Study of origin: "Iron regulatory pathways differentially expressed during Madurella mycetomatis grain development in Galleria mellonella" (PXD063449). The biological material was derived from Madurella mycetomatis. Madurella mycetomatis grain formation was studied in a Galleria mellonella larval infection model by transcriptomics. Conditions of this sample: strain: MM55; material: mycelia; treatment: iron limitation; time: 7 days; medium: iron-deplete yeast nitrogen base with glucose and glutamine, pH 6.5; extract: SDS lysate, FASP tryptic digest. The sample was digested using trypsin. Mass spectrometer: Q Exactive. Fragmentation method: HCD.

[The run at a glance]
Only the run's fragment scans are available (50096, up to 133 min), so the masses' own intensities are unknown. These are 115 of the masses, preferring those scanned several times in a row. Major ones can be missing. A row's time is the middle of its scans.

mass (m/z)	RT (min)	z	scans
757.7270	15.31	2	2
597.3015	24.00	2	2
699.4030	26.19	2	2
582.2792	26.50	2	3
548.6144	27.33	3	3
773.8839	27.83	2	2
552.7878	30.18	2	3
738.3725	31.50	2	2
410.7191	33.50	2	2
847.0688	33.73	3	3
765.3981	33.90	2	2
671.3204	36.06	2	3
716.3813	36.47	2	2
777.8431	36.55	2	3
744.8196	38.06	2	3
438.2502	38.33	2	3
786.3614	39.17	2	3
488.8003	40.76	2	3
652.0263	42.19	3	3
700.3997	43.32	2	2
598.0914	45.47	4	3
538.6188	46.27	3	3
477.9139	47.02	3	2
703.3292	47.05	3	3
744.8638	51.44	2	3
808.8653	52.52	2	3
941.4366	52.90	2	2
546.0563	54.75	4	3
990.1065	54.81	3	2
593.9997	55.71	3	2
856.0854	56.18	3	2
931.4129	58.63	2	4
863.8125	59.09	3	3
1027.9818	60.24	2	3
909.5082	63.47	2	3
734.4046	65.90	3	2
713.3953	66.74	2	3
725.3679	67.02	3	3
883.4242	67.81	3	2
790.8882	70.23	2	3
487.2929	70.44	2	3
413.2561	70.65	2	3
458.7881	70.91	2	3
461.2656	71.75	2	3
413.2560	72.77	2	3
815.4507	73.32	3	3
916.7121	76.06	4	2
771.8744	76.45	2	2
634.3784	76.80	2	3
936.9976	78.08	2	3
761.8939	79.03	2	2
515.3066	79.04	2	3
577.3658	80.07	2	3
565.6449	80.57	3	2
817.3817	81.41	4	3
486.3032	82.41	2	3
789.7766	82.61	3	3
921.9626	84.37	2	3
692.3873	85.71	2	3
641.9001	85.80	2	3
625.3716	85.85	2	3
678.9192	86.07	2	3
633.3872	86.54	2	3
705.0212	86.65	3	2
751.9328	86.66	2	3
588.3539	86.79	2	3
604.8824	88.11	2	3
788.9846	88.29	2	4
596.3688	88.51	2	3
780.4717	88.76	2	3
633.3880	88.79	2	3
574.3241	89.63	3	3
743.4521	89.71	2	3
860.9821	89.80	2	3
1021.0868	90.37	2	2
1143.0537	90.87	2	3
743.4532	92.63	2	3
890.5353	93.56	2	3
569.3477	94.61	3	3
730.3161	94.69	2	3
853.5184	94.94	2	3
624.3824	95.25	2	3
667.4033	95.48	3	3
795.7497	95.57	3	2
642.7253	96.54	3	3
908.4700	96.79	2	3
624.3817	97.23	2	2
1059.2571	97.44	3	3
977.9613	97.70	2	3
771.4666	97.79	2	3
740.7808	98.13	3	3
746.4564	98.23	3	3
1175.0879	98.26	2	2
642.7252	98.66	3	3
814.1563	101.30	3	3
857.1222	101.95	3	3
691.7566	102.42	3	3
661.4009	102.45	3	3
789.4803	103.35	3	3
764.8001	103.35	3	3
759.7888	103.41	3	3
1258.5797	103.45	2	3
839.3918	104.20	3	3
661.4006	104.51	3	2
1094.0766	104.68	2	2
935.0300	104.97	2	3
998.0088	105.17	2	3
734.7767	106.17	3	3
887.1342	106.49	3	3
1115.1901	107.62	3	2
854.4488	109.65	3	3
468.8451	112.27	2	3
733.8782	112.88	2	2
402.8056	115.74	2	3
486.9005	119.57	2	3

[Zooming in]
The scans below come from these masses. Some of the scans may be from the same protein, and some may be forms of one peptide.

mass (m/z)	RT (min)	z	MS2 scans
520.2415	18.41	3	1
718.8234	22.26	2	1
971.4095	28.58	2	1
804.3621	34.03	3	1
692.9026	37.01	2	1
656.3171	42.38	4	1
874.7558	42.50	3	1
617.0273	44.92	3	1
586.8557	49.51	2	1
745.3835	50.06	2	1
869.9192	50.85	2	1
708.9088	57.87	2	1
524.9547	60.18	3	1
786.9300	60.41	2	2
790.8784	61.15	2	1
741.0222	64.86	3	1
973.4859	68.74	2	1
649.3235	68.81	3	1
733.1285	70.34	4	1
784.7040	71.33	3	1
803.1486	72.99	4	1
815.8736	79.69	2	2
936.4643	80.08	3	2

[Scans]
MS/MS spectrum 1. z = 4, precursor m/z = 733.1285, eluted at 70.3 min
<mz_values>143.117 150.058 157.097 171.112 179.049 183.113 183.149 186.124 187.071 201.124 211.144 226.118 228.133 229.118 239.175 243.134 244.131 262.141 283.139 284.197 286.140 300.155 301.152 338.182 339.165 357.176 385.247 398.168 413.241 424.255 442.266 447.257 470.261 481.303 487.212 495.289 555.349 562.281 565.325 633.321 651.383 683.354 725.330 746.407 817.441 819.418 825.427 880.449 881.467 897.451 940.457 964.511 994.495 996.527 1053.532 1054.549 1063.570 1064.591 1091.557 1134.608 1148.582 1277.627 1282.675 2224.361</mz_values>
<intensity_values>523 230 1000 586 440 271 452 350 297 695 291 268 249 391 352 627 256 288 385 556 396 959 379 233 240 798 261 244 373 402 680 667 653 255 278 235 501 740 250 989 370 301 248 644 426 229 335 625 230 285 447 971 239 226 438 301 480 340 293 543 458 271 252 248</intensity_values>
Best candidate: GVEALFAHDLVEVDGDKAVFALADGKDK
Confidence: 0.99
Protein: Sulfide:quinone oxidoreductase, mitochondrial (MMYC01_203765, A0A175W8U5)
Annotated peaks: 262.14: y2 +DK, 447.26: y4 +GK, 562.28: y5 +D, 633.32: y6 +A, 746.41: y7 +L, 817.44: y8 +A, 964.51: y9 +F, 1063.57: y10 +V, 1134.61: y11 +A, 157.10: b2 +GV, 286.14: b3 +E, 357.18: b4 +A, 470.26: b5 +L, 825.43: b8 +FAH, 940.46: b9 +D, 1053.53: b10 +L, 244.13: y2-18, 880.45: y17-18^2, 1148.58: y22-17^2, 339.17: b4-18, 442.27: a5, 143.12: int AV-28, 171.11: int AV, 186.12: int GK, 187.07: int AD, 201.12: int VE-28, 229.12: int VE, 300.16: int VEA, 301.15: int GDK, 413.24: int VEAL

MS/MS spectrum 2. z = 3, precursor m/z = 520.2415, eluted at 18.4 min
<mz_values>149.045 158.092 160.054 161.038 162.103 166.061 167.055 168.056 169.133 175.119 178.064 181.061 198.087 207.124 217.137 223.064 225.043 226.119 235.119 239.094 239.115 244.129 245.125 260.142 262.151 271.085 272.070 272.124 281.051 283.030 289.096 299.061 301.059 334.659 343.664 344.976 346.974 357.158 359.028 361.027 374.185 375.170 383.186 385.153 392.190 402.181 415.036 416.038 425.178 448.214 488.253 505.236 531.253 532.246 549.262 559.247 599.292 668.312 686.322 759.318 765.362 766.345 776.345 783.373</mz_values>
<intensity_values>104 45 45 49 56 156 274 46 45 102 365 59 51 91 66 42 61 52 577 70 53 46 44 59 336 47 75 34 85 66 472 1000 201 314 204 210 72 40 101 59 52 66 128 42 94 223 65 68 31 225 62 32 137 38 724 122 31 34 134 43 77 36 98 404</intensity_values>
Best candidate: C(+57.02)QIMKDPHTGESR
Confidence: 0.99
Protein: Serine/arginine-rich splicing factor SR45a (MMYC01_205376, A0A175W3J1)
Annotated peaks: 175.12: y1 +R, 262.15: y2 +S, 448.21: y4 +GE, 549.26: y5 +T, 686.32: y6 +H, 343.66: y6^2, 783.37: y7 +P, 392.19: y7^2, 289.10: b2 +C(+57.02)Q, 402.18: b3 +I, 776.35: b6 +MKD, 158.09: y1-17, 245.13: y2-17, 531.25: y5-18, 668.31: y6-18, 334.66: y6-18^2, 765.36: y7-18, 766.35: y7-17, 383.19: y7-18^2, 505.24: y9-17^2, 271.09: b2-18, 272.07: b2-17, 385.15: b3-17, 759.32: b6-17, 374.19: a3, 207.12: int PH-28, 235.12: int PH, 239.12: int HT, 244.13: int KD, 260.14: int MK, 375.17: int MKD, 425.18: int HTGE, 488.25: int IMKD

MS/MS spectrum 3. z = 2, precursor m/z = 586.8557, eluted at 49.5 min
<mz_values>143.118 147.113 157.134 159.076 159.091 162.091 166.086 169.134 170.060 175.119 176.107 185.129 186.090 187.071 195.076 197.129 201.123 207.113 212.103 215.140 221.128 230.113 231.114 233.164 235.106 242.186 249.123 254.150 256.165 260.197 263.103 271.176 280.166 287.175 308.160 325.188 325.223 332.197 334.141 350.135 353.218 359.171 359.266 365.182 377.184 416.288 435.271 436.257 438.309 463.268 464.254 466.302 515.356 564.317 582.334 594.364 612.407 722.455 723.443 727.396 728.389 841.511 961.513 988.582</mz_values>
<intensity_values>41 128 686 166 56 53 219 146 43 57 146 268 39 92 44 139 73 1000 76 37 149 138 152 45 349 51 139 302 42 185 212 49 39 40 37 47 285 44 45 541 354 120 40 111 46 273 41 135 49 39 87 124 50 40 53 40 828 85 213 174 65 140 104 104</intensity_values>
Best candidate: AIFTQPVGVLK
Confidence: 0.99
Protein: Sulfide:quinone oxidoreductase, mitochondrial (MMYC01_203765, A0A175W8U5)
Annotated peaks: 147.11: y1 +K, 260.20: y2 +L, 359.27: y3 +V, 416.29: y4 +G, 515.36: y5 +V, 612.41: y6 +P, 841.51: y8 +TQ, 988.58: y9 +F, 185.13: b2 +AI, 332.20: b3 +F, 242.19: y2-18, 723.44: y7-17, 157.13: a2, 254.15: int PVG, 256.17: int VGV, 325.19: int QPV, 353.22: int PVGV, 359.17: int FTQ-18, 377.18: int FTQ, 466.30: int PVGVL

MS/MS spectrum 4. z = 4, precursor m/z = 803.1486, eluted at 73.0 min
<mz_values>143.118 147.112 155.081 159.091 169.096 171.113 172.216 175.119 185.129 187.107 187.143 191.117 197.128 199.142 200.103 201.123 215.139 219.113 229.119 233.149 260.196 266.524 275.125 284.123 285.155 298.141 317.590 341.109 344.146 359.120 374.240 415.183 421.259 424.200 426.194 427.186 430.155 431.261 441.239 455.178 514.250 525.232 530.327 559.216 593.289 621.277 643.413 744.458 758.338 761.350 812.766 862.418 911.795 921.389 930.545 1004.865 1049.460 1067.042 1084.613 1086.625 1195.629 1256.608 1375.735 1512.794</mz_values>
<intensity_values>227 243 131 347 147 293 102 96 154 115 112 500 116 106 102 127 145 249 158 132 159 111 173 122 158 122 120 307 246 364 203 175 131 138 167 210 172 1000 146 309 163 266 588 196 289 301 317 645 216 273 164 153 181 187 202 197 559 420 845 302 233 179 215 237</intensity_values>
Best candidate: FAQDDIAVVDPAEWHHYQPGWTLVGGGLK via the M+3 peak
Confidence: 0.99
Protein: Sulfide:quinone oxidoreductase, mitochondrial (MMYC01_203765, A0A175W8U5)
Annotated peaks: 147.11: y1 +K, 260.20: y2 +L, 374.24: y4 +GG, 431.26: y5 +G, 530.33: y6 +V, 643.41: y7 +L, 744.46: y8 +T, 930.55: y9 +W, 1084.61: y11 +PG, 1375.74: y13 +YQ, 1512.79: y14 +H, 1067.04: y19^2, 219.11: b2 +FA, 761.35: b7, 559.22: b5-18, 191.12: a2, 143.12: int AV-28, 155.08: int PG, 169.10: int PA, 171.11: int AV, 185.13: int IA, 187.14: int TL-28, 197.13: int TL-18, 199.14: int VV, 200.10: int AQ, 201.12: int DI-28, 215.14: int TL, 229.12: int DI, 275.13: int HH, 284.12: int DPA, 285.16: int GGGL, 298.14: int PAE, 344.15: int DDI, 359.12: int QDD, 415.18: int DDIA, 430.16: int AQDD, 621.28: int PAEWH, 758.34: int PAEWHH, 159.09: W immonium

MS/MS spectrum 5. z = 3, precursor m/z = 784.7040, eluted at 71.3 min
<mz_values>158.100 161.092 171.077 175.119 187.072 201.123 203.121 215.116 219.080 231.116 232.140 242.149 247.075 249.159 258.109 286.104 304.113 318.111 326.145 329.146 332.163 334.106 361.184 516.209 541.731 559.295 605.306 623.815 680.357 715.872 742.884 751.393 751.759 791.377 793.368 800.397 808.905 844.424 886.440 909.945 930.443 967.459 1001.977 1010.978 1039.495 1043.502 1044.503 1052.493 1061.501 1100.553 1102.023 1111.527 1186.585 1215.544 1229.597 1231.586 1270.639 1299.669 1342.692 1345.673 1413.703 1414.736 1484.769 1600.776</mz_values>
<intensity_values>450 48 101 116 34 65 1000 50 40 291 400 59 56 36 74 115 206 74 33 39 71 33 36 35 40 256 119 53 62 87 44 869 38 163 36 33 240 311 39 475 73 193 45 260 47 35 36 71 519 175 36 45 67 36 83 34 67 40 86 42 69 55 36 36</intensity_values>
Best candidate: MVTSDMADAALEGLRGEMIEGR
Confidence: 0.99
Protein: Serine/arginine-rich splicing factor SR45a (MMYC01_205376, A0A175W3J1)
Annotated peaks: 175.12: y1 +R, 232.14: y2 +G, 361.18: y3 +E, 605.31: y5 +MI, 791.38: y7 +GE, 559.30: y10^2 +GLR, 623.82: y11^2 +E, 680.36: y12^2 +L, 715.87: y13^2 +A, 751.39: y14^2 +A, 808.91: y15^2 +D, 844.42: y16^2 +A, 909.95: y17^2 +M, 967.46: y18^2 +D, 1010.98: y19^2 +S, 1061.50: y20^2 +T, 231.12: b2 +MV, 332.16: b3 +T, 215.12: y2-17, 930.44: y8-17, 1100.55: y10-17, 1229.60: y11-17, 1342.69: y12-17, 1413.70: y13-17, 1484.77: y14-17, 742.88: y14-17^2, 800.40: y15-17^2, 1001.98: y19-18^2, 1102.02: y21-18^2, 516.21: b5-18, 203.12: a2, 187.07: int AD, 201.12: int VT, 219.08: int DM-28, 247.08: int DM, 258.11: int ADA, 286.10: int TSD-18, 304.11: int TSD, 318.11: int DMA, 329.15: int ADAA, 334.11: int SDM

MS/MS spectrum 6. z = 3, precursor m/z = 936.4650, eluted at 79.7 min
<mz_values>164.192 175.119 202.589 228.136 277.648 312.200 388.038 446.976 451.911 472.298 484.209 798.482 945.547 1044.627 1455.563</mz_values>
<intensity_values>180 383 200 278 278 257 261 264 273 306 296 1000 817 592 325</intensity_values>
Best candidate: DSNVSC(+57.02)IYTYDTVDKVFPTIQALR via the M+2 peak
Confidence: 0.60
Protein: Sulfide:quinone oxidoreductase, mitochondrial (MMYC01_203765, A0A175W8U5), if the peptide is right
Annotated peaks: 175.12: y1 +R, 798.48: y7, 945.55: y8 +F, 1044.63: y9 +V

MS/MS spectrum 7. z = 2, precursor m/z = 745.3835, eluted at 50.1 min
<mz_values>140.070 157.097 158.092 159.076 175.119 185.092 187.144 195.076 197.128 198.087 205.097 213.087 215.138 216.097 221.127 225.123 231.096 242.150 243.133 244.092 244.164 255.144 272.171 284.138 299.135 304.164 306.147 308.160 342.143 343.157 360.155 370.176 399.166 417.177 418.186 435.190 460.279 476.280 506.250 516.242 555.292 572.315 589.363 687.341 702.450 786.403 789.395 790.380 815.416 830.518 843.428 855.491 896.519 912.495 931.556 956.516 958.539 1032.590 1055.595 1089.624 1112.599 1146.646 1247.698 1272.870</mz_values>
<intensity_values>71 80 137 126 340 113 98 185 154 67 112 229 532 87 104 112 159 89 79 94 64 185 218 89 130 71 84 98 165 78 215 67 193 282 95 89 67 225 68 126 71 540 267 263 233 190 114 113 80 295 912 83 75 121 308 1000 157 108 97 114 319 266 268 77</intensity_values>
Best candidate: ETFGVLGVDQATPR
Confidence: 0.99
Protein: Sulfide:quinone oxidoreductase, mitochondrial (MMYC01_203765, A0A175W8U5)
Annotated peaks: 175.12: y1 +R, 272.17: y2 +P, 572.32: y5 +QAT, 687.34: y6 +D, 786.40: y7 +V, 843.43: y8 +G, 956.52: y9 +L, 1055.60: y10 +V, 1112.60: y11 +G, 231.10: b2 +ET, 435.19: b4 +FG, 158.09: y1-17, 255.14: y2-17, 555.29: y5-17, 213.09: b2-18, 360.16: b3-18, 417.18: b4-18, 516.24: b5-18, 157.10: int GV, 205.10: int FG, 216.10: int DQ-28, 244.09: int DQ, 304.16: int FGV

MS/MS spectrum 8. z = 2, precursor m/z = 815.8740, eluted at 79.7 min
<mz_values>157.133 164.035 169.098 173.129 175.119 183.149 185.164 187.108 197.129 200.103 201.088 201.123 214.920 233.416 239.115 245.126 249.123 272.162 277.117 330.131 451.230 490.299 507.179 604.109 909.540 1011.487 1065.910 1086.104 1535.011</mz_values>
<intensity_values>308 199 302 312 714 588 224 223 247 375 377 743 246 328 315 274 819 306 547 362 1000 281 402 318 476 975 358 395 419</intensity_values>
Best candidate: unknown

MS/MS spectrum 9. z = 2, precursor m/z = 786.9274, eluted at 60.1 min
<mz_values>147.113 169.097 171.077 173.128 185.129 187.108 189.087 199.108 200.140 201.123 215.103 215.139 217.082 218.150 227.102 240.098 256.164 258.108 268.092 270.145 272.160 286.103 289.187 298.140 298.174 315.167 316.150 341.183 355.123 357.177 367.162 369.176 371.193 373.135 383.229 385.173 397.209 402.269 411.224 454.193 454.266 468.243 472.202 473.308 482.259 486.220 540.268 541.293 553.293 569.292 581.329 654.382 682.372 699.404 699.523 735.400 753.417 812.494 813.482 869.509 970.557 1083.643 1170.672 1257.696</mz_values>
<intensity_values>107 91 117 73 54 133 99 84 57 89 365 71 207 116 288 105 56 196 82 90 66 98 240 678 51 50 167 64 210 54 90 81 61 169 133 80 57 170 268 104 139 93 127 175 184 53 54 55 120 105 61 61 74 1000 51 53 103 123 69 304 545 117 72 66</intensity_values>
Best candidate: VDTSSITGLPEALAAK
Confidence: 0.99
Protein: Sulfide:quinone oxidoreductase, mitochondrial (MMYC01_203765, A0A175W8U5)
Annotated peaks: 147.11: y1 +K, 218.15: y2 +A, 289.19: y3 +A, 402.27: y4 +L, 473.31: y5 +A, 699.40: y7 +PE, 812.49: y8 +L, 869.51: y9 +G, 970.56: y10 +T, 1083.64: y11 +I, 1170.67: y12 +S, 1257.70: y13 +S, 215.10: b2 +VD, 316.15: b3 +T, 200.14: y2-18, 201.12: y2-17, 272.16: y3-17, 682.37: y7-17, 298.14: b3-18, 385.17: b4-18, 472.20: b5-18, 187.11: a2, 171.08: int TS-18, 185.13: int AL, 189.09: int TS, 199.11: int PE-28, 215.14: int IT, 217.08: int DT, 227.10: int PE, 256.16: int ALA, 397.21: int GLPE, 411.22: int LPEA, 482.26: int PEALA

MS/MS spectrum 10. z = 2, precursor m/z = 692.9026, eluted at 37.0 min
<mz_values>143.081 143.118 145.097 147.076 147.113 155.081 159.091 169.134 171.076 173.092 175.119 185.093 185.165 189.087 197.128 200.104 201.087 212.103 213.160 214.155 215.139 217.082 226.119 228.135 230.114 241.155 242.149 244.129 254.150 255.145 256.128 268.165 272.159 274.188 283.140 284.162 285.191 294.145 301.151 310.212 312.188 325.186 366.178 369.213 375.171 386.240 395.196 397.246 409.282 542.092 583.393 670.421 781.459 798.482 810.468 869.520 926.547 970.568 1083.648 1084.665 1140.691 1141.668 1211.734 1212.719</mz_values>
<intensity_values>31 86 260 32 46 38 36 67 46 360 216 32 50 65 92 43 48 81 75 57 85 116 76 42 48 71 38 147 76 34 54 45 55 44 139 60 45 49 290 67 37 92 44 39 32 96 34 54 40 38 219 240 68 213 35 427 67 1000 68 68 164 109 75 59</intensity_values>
Best candidate: TAAGITAQSPVLVR via the M+1 peak
Confidence: 0.99
Protein: Sulfide:quinone oxidoreductase, mitochondrial (MMYC01_203765, A0A175W8U5)
Annotated peaks: 175.12: y1 +R, 274.19: y2 +V, 583.39: y5 +PVL, 670.42: y6 +S, 798.48: y7 +Q, 869.52: y8 +A, 970.57: y9 +T, 1083.65: y10 +I, 173.09: b2 +TA, 244.13: b3 +A, 301.15: b4 +G, 781.46: y7-17, 155.08: b2-18, 226.12: b3-18, 283.14: b4-18, 145.10: a2, 143.08: int AA, 169.13: int PV-28, 185.09: int SP, 185.17: int VL-28, 197.13: int PV, 200.10: int AQ, 213.16: int VL, 215.14: int IT, 242.15: int AGI, 254.15: int GIT-18, 272.16: int GIT, 284.16: int SPV, 310.21: int PVL, 397.25: int SPVL, 409.28: int PVLV

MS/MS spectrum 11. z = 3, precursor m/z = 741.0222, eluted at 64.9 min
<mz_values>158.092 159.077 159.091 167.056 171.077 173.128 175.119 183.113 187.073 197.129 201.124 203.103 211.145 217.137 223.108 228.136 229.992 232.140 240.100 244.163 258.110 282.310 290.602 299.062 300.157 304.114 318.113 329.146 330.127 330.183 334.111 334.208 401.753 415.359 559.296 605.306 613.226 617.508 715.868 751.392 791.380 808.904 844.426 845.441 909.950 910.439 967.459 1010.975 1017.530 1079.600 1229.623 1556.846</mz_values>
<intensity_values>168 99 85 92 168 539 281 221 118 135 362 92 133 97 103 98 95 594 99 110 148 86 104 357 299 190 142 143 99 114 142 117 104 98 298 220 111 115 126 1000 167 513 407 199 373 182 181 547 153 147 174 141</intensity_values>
Against scan 5, this peptide measures about 131.05 Da lighter. The peaks in common include that scan's y10^2, y13^2, y14^2, y15^2, y16^2, y17^2, y18^2 and y19^2. Moved by the same mass: that scan's b3 to 201.12 (b2 here).
Best candidate: VTSDMADAALEGLRGEMIEGR
Confidence: 0.99
Protein: Serine/arginine-rich splicing factor SR45a (MMYC01_205376, A0A175W3J1)
Annotated peaks: 175.12: y1 +R, 232.14: y2 +G, 605.31: y5 +MIE, 791.38: y7 +GE, 559.30: y10^2 +GLR, 715.87: y13^2 +ALE, 751.39: y14^2 +A, 808.90: y15^2 +D, 844.43: y16^2 +A, 909.95: y17^2 +M, 967.46: y18^2 +D, 1010.98: y19^2 +S, 201.12: b2 +VT, 158.09: y1-17, 183.11: b2-18, 173.13: a2, 159.08: int AD-28, 187.07: int AD, 258.11: int ADA, 300.16: int LEG, 304.11: int TSD, 318.11: int DMA, 329.15: int ADAA

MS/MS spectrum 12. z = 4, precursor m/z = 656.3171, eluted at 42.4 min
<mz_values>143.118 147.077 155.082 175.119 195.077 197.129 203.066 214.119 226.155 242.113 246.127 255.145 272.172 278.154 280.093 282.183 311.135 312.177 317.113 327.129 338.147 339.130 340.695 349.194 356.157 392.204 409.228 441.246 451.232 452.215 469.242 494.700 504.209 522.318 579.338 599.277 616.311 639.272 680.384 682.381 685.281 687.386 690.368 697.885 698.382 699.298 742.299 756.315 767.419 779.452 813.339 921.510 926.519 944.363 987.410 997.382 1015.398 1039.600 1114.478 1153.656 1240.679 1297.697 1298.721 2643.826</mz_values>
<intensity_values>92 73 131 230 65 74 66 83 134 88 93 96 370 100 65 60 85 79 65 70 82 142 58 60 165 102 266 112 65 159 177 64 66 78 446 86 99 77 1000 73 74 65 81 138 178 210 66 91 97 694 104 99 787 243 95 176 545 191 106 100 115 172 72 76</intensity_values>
Best candidate: SDGGPKDDDGAVNPGSNLFVTGIHPR
Confidence: 0.99
Protein: Serine/arginine-rich splicing factor SR45a (MMYC01_205376, A0A175W3J1)
Annotated peaks: 175.12: y1 +R, 272.17: y2 +P, 409.23: y3 +H, 522.32: y4 +I, 579.34: y5 +G, 680.38: y6 +T, 340.70: y6^2, 779.45: y7 +V, 926.52: y8 +F, 1039.60: y9 +L, 1153.66: y10 +N, 1240.68: y11 +S, 1297.70: y12 +G, 697.89: y13^2 +P, 203.07: b2 +SD, 317.11: b4 +GG, 944.36: b10, 1015.40: b11 +A, 1114.48: b12 +V, 255.15: y2-17, 392.20: y3-17, 639.27: b7-18, 997.38: b11-18, 155.08: int GP, 214.12: int VN, 226.16: int PK, 242.11: int PGS, 327.13: int DGGP, 356.16: int NPGS, 469.24: int PGSNL, 616.31: int PGSNLF, 698.38: y13^2 M+1

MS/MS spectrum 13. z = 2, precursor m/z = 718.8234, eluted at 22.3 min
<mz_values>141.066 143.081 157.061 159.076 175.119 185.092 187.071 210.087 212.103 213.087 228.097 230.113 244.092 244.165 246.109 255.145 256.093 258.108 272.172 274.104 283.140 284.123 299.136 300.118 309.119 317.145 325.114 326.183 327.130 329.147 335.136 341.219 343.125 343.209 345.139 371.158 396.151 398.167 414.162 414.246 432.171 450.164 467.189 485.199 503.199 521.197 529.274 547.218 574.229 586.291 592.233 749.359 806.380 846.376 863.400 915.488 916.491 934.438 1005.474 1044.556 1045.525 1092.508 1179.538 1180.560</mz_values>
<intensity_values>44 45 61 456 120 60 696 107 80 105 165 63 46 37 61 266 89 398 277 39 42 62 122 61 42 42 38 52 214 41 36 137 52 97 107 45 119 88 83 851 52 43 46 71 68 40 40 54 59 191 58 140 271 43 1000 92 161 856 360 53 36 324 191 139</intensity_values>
Best candidate: DAASSAAGGYGDAAPR
Confidence: 0.99
Protein: Serine/arginine-rich splicing factor SR45a (MMYC01_205376, A0A175W3J1)
Annotated peaks: 175.12: y1 +R, 272.17: y2 +P, 343.21: y3 +A, 414.25: y4 +A, 529.27: y5 +D, 586.29: y6 +G, 749.36: y7 +Y, 806.38: y8 +G, 863.40: y9 +G, 934.44: y10 +A, 1005.47: y11 +A, 1092.51: y12 +S, 1179.54: y13 +S, 187.07: b2 +DA, 258.11: b3 +A, 345.14: b4 +S, 432.17: b5 +S, 255.15: y2-17, 326.18: y3-17, 846.38: y9-17, 327.13: b4-18, 414.16: b5-18, 485.20: b6-18, 159.08: a2, 230.11: a3, 317.15: a4, 143.08: int AA, 228.10: int ASS-18, 244.09: int GDA, 246.11: int ASS, 335.14: int GGYG

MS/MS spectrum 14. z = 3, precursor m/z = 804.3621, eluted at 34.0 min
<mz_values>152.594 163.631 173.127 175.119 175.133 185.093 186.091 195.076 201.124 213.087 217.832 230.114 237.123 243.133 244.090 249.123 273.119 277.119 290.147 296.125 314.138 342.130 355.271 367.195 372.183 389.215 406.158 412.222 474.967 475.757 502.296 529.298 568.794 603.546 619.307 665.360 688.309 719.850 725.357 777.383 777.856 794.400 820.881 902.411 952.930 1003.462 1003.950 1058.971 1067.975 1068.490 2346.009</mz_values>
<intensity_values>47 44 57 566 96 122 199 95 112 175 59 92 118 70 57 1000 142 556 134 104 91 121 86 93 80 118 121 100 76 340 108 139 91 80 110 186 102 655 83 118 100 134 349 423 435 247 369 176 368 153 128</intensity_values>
Best candidate: FEETTYSDSNTADREYIVDR
Confidence: 0.99
Protein: Peroxisomal biogenesis factor 19 (MMYC01_200315, A0A175WI47)
Annotated peaks: 175.12: y1 +R, 290.15: y2 +D, 389.22: y3 +V, 502.30: y4 +I, 665.36: y5 +Y, 794.40: y6 +E, 475.76: y7^2 +R, 568.79: y9^2 +AD, 619.31: y10^2 +T, 719.85: y12^2 +SN, 820.88: y14^2 +SD, 902.41: y15^2 +Y, 952.93: y16^2 +T, 1003.46: y17^2 +T, 1067.98: y18^2 +E, 277.12: b2 +FE, 406.16: b3 +E, 273.12: y2-17, 372.18: y3-17, 777.38: y6-17, 1058.97: y18-18^2, 249.12: a2

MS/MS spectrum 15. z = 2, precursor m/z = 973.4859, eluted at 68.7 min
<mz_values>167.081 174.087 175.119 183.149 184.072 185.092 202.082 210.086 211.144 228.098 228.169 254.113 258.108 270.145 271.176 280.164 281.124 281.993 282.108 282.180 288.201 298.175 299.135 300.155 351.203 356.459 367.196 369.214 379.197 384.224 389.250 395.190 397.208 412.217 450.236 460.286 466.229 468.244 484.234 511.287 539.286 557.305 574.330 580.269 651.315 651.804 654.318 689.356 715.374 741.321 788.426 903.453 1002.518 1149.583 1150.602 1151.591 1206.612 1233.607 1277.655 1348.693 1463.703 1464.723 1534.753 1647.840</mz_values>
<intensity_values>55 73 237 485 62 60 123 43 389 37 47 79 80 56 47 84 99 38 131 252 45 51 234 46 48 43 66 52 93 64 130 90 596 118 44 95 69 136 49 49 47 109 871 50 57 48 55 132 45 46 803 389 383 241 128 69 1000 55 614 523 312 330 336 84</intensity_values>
Best candidate: NSPLADAAGFVDVDNATLR
Confidence: 0.99
Protein: Sulfide:quinone oxidoreductase, mitochondrial (MMYC01_203765, A0A175W8U5)
Annotated peaks: 175.12: y1 +R, 288.20: y2 +L, 389.25: y3 +T, 460.29: y4 +A, 574.33: y5 +N, 689.36: y6 +D, 788.43: y7 +V, 903.45: y8 +D, 1002.52: y9 +V, 1149.58: y10 +F, 1206.61: y11 +G, 1277.66: y12 +A, 1348.69: y13 +A, 1463.70: y14 +D, 1534.75: y15 +A, 1647.84: y16 +L, 202.08: b2 +NS, 299.14: b3 +P, 412.22: b4 +L, 271.18: y2-17, 557.31: y5-17, 184.07: b2-18, 281.12: b3-18, 282.11: b3-17, 395.19: b4-17, 466.23: b5-17, 580.27: b6-18, 651.32: b7-18, 174.09: a2, 384.22: a4, 167.08: int SP-18, 183.15: int PL-28, 185.09: int SP, 211.14: int PL, 258.11: int ADA, 280.16: int SPL-18, 282.18: int PLA, 298.18: int SPL, 300.16: int LAD, 369.21: int SPLA, 397.21: int PLAD, 468.24: int PLADA

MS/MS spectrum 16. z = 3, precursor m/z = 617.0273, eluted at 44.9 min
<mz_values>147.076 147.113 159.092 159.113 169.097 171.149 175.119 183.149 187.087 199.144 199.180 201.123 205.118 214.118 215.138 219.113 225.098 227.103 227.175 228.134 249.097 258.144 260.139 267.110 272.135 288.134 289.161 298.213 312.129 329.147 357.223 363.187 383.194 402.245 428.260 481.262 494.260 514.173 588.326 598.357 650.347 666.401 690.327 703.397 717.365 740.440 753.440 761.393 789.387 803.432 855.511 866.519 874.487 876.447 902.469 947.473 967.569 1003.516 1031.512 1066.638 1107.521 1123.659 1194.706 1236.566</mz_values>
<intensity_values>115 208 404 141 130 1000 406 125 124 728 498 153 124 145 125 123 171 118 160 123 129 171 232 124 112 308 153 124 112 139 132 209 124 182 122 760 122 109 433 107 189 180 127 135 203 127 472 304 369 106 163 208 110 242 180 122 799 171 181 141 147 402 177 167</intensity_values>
Best candidate: VVVVGGGSAGVTISHQLLR
Confidence: 0.99
Protein: Sulfide:quinone oxidoreductase, mitochondrial (MMYC01_203765, A0A175W8U5)
Annotated peaks: 175.12: y1 +R, 666.40: y5, 753.44: y6 +S, 866.52: y7 +I, 967.57: y8 +T, 1066.64: y9 +V, 1123.66: y10 +G, 1194.71: y11 +A, 199.14: b2 +VV, 298.21: b3 +V, 171.15: a2, 214.12: int VGG, 228.13: int AGV, 258.14: int GVT

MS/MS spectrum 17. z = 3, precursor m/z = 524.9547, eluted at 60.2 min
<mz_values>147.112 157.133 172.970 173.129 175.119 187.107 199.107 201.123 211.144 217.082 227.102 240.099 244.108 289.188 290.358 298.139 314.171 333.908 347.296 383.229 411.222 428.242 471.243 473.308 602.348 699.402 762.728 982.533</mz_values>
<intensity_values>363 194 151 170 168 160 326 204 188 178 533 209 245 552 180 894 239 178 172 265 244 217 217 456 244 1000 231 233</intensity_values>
The same neutral mass as scan 9, at another charge and at about the same time. Recurring here: scan 9's y1, y3, y5 and y7.
Best candidate: VDTSSITGLPEALAAK
Confidence: 0.90
Protein: Sulfide:quinone oxidoreductase, mitochondrial (MMYC01_203765, A0A175W8U5)
Annotated peaks: 147.11: y1 +K, 289.19: y3 +AA, 473.31: y5 +AL, 602.35: y6 +E, 699.40: y7 +P, 201.12: y2-17, 298.14: b3-18, 187.11: a2, 199.11: int PE-28, 211.14: int LP, 217.08: int DT, 227.10: int PE, 314.17: int EAL, 411.22: int LPEA

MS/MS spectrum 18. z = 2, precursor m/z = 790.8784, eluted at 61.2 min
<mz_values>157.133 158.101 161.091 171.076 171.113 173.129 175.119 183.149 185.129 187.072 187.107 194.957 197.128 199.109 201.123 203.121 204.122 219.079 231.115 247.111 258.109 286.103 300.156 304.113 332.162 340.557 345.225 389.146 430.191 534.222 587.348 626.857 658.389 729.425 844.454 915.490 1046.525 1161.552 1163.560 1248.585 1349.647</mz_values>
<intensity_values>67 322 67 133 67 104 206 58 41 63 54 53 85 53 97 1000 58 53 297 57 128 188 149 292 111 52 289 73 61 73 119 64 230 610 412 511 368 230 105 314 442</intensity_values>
Best candidate: MVTSDMADAALEGLR via the M+1 peak
Confidence: 0.99
Protein: Serine/arginine-rich splicing factor SR45a (MMYC01_205376, A0A175W3J1)
Annotated peaks: 175.12: y1 +R, 345.23: y3 +GL, 587.35: y5 +LE, 658.39: y6 +A, 729.43: y7 +A, 844.45: y8 +D, 915.49: y9 +A, 1046.53: y10 +M, 1161.55: y11 +D, 1248.59: y12 +S, 1349.65: y13 +T, 231.12: b2 +MV, 332.16: b3 +T, 534.22: b5 +SD, 203.12: a2, 157.13: int AL-28, 171.11: int GL, 173.13: int VT-28, 185.13: int AL, 187.07: int AD, 201.12: int VT, 258.11: int ADA, 286.10: int TSD-18, 300.16: int LEG, 304.11: int TSD, 389.15: int MADA

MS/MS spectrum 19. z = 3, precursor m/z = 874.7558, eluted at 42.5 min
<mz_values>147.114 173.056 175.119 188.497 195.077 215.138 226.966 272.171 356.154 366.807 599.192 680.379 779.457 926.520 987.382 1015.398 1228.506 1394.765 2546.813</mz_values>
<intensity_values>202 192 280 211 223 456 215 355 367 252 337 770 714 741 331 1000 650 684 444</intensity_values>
Same neutral mass as scan 12, in a different charge state and at about the same time. Recurring here: that scan's b11, y1, y2, y6, y7 and y8.
Best candidate: SDGGPKDDDGAVNPGSNLFVTGIHPR
Confidence: 0.90
Protein: Serine/arginine-rich splicing factor SR45a (MMYC01_205376, A0A175W3J1)
Annotated peaks: 175.12: y1 +R, 272.17: y2 +P, 680.38: y6, 779.46: y7 +V, 926.52: y8 +F, 1394.77: y13, 1015.40: b11, 1228.51: b13 +VN, 173.06: int DG, 356.15: int NPGS

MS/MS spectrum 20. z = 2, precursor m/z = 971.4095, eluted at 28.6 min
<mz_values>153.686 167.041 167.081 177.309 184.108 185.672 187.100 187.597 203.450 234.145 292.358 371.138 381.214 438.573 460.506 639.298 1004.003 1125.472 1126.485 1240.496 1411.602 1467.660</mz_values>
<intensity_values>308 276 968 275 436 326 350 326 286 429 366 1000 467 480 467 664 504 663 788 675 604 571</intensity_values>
Best candidate: QMQSGGLDGEGNEEEFSK
Confidence: 0.90
Protein: Peroxisomal biogenesis factor 19 (MMYC01_200315, A0A175WI47)
Annotated peaks: 234.15: y2 +SK, 381.21: y3 +F, 639.30: y5 +EE, 1125.47: y10, 1240.50: y11 +D, 371.14: b3-17

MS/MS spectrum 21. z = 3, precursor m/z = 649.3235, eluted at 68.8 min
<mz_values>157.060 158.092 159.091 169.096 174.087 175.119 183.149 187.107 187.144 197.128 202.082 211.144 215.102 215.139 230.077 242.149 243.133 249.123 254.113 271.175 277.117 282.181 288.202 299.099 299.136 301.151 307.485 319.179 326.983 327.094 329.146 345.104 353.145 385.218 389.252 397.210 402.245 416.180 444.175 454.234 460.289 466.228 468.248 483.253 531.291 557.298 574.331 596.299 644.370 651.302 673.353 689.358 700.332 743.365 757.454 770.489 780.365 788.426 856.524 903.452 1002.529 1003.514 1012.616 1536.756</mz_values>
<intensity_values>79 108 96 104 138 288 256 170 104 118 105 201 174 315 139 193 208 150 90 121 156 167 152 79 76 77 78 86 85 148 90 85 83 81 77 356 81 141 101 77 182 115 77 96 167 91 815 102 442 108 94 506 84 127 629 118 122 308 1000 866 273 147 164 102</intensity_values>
The same neutral mass as scan 15, in a different charge state and at about the same time. Recurring here: scan 15's y2, y3, y4, y5, y6, y7, y8 and y9.
Best candidate: NSPLADAAGFVDVDNATLR
Confidence: 0.99
Protein: Sulfide:quinone oxidoreductase, mitochondrial (MMYC01_203765, A0A175W8U5)
Annotated peaks: 175.12: y1 +R, 288.20: y2 +L, 389.25: y3 +T, 460.29: y4 +A, 574.33: y5 +N, 689.36: y6 +D, 788.43: y7 +V, 903.45: y8 +D, 1002.53: y9 +V, 202.08: b2 +NS, 299.14: b3 +P, 483.25: b5 +LA, 158.09: y1-17, 271.18: y2-17, 557.30: y5-17, 466.23: b5-17, 651.30: b7-18, 780.37: b9-17, 174.09: a2, 282.18: int PLA, 329.15: int VDN, 397.21: int PLAD, 444.18: int DVDN, 468.25: int PLADA

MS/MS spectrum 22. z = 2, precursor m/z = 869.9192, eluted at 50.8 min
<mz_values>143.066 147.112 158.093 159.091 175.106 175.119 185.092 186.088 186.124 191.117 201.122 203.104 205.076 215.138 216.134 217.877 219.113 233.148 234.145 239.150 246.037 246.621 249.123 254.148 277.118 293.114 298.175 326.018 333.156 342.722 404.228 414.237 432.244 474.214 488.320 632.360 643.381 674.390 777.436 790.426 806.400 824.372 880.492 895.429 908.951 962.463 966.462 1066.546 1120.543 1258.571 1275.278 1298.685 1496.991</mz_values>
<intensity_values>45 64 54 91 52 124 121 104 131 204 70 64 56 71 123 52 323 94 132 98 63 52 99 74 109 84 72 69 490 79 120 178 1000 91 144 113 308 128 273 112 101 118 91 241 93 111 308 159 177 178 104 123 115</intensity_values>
Best candidate: FANVWSAGDASSLPTSK via the M+1 peak
Confidence: 0.50
Other contenders: FAN(+0.98)VWSAGDASSLPTSK [0.35]
A deamidated peptide is hard to tell from a heavier isotope of the unmodified one.
Protein: Sulfide:quinone oxidoreductase, mitochondrial (MMYC01_203765, A0A175W8U5)
Annotated peaks (top candidate): 147.11: y1 +K, 234.15: y2 +S, 432.24: y4 +PT, 632.36: y6 +SL, 790.43: y8 +AS, 1120.54: y12, 219.11: b2 +FA, 333.16: b3 +N, 216.13: y2-18, 414.24: y4-18, 191.12: a2, 158.09: int AN-28, 186.09: int AN, 201.12: int SL, 298.18: int SLP, 159.09: W immonium

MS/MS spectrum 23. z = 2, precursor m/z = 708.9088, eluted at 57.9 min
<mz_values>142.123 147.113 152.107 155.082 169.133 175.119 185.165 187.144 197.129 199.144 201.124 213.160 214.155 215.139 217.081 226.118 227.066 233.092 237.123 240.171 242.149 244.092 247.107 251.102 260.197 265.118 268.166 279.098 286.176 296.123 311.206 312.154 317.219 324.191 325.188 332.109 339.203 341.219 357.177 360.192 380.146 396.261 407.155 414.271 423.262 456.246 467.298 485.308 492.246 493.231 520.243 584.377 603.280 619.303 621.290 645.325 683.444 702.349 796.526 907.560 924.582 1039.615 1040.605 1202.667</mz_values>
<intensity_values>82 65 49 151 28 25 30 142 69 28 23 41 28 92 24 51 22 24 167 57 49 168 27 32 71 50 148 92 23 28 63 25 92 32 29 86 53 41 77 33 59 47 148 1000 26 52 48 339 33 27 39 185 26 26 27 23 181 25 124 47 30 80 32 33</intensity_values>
Best candidate: LTYDQLVVAPGIK
Confidence: 0.99
Protein: Sulfide:quinone oxidoreductase, mitochondrial (MMYC01_203765, A0A175W8U5)
Annotated peaks: 147.11: y1 +K, 260.20: y2 +I, 317.22: y3 +G, 414.27: y4 +P, 485.31: y5 +A, 584.38: y6 +V, 683.44: y7 +V, 796.53: y8 +L, 924.58: y9 +Q, 1039.62: y10 +D, 1202.67: y11 +Y, 215.14: b2 +LT, 493.23: b4 +YD, 621.29: b5 +Q, 396.26: y4-18, 907.56: y9-17, 197.13: b2-18, 360.19: b3-18, 603.28: b5-18, 187.14: a2, 155.08: int PG, 185.17: int LV-28, 199.14: int VV, 213.16: int LV, 214.16: int QL-28, 226.12: int APG, 237.12: int TY-28, 242.15: int QL, 244.09: int DQ, 247.11: int TY-18, 251.10: int YD-28, 265.12: int TY, 268.17: int VAP, 279.10: int YD, 325.19: int VAPG, 339.20: int APGI, 341.22: int QLV, 357.18: int DQL, 380.15: int TYD, 407.16: int YDQ, 456.25: int DQLV, 520.24: int YDQL

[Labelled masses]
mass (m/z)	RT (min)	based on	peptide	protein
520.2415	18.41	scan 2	C(+57.02)QIMKDPHTGESR	Serine/arginine-rich splicing factor SR45a (A0A175W3J1)
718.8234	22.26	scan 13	DAASSAAGGYGDAAPR	Serine/arginine-rich splicing factor SR45a (A0A175W3J1)
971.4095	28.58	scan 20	QMQSGGLDGEGNEEEFSK	Peroxisomal biogenesis factor 19 (A0A175WI47)
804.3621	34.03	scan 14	FEETTYSDSNTADREYIVDR	Peroxisomal biogenesis factor 19 (A0A175WI47)
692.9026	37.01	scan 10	TAAGITAQSPVLVR via the M+1 peak	Sulfide:quinone oxidoreductase, mitochondrial (A0A175W8U5)
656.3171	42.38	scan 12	SDGGPKDDDGAVNPGSNLFVTGIHPR	Serine/arginine-rich splicing factor SR45a (A0A175W3J1)
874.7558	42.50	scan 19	SDGGPKDDDGAVNPGSNLFVTGIHPR	Serine/arginine-rich splicing factor SR45a (A0A175W3J1)
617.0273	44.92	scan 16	VVVVGGGSAGVTISHQLLR	Sulfide:quinone oxidoreductase, mitochondrial (A0A175W8U5)
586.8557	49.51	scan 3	AIFTQPVGVLK	Sulfide:quinone oxidoreductase, mitochondrial (A0A175W8U5)
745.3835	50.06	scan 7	ETFGVLGVDQATPR	Sulfide:quinone oxidoreductase, mitochondrial (A0A175W8U5)
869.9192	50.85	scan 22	FANVWSAGDASSLPTSK via the M+1 peak (uncertain)	Sulfide:quinone oxidoreductase, mitochondrial (A0A175W8U5)
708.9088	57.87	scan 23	LTYDQLVVAPGIK	Sulfide:quinone oxidoreductase, mitochondrial (A0A175W8U5)
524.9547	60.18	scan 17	VDTSSITGLPEALAAK	Sulfide:quinone oxidoreductase, mitochondrial (A0A175W8U5)
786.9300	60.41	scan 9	VDTSSITGLPEALAAK	Sulfide:quinone oxidoreductase, mitochondrial (A0A175W8U5)
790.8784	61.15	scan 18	MVTSDMADAALEGLR via the M+1 peak	Serine/arginine-rich splicing factor SR45a (A0A175W3J1)
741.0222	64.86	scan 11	VTSDMADAALEGLRGEMIEGR	Serine/arginine-rich splicing factor SR45a (A0A175W3J1)
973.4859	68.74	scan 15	NSPLADAAGFVDVDNATLR	Sulfide:quinone oxidoreductase, mitochondrial (A0A175W8U5)
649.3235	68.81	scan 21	NSPLADAAGFVDVDNATLR	Sulfide:quinone oxidoreductase, mitochondrial (A0A175W8U5)
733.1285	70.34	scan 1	GVEALFAHDLVEVDGDKAVFALADGKDK	Sulfide:quinone oxidoreductase, mitochondrial (A0A175W8U5)
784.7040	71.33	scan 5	MVTSDMADAALEGLRGEMIEGR	Serine/arginine-rich splicing factor SR45a (A0A175W3J1)
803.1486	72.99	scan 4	FAQDDIAVVDPAEWHHYQPGWTLVGGGLK via the M+3 peak	Sulfide:quinone oxidoreductase, mitochondrial (A0A175W8U5)
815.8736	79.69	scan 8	unlabelled	-
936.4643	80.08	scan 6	DSNVSC(+57.02)IYTYDTVDKVFPTIQALR via the M+2 peak (uncertain)	Sulfide:quinone oxidoreductase, mitochondrial (A0A175W8U5), if the peptide is right

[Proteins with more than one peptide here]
- Scans 1, 3, 4, 7, 9, 10, 15, 16, 17, 21, 22 and 23: 10 peptides of Sulfide:quinone oxidoreductase, mitochondrial (MMYC01_203765, A0A175W8U5). These scans cover residues 48-66, 70-98, 140-168, 196-206, 269-296, 318-336, 340-370 and 413-426 of its 458 residues. Scan 6 may belong here too.
- Scans 2, 5, 11, 12, 13, 18 and 19: 6 peptides of Serine/arginine-rich splicing factor SR45a (MMYC01_205376, A0A175W3J1). These scans cover residues 56-81, 100-112, 119-140 and 303-318 of its 339 residues.
- Scans 14 and 20: 2 peptides of Peroxisomal biogenesis factor 19 (MMYC01_200315, A0A175WI47). These scans cover residues 185-202 and 261-280 of its 315 residues.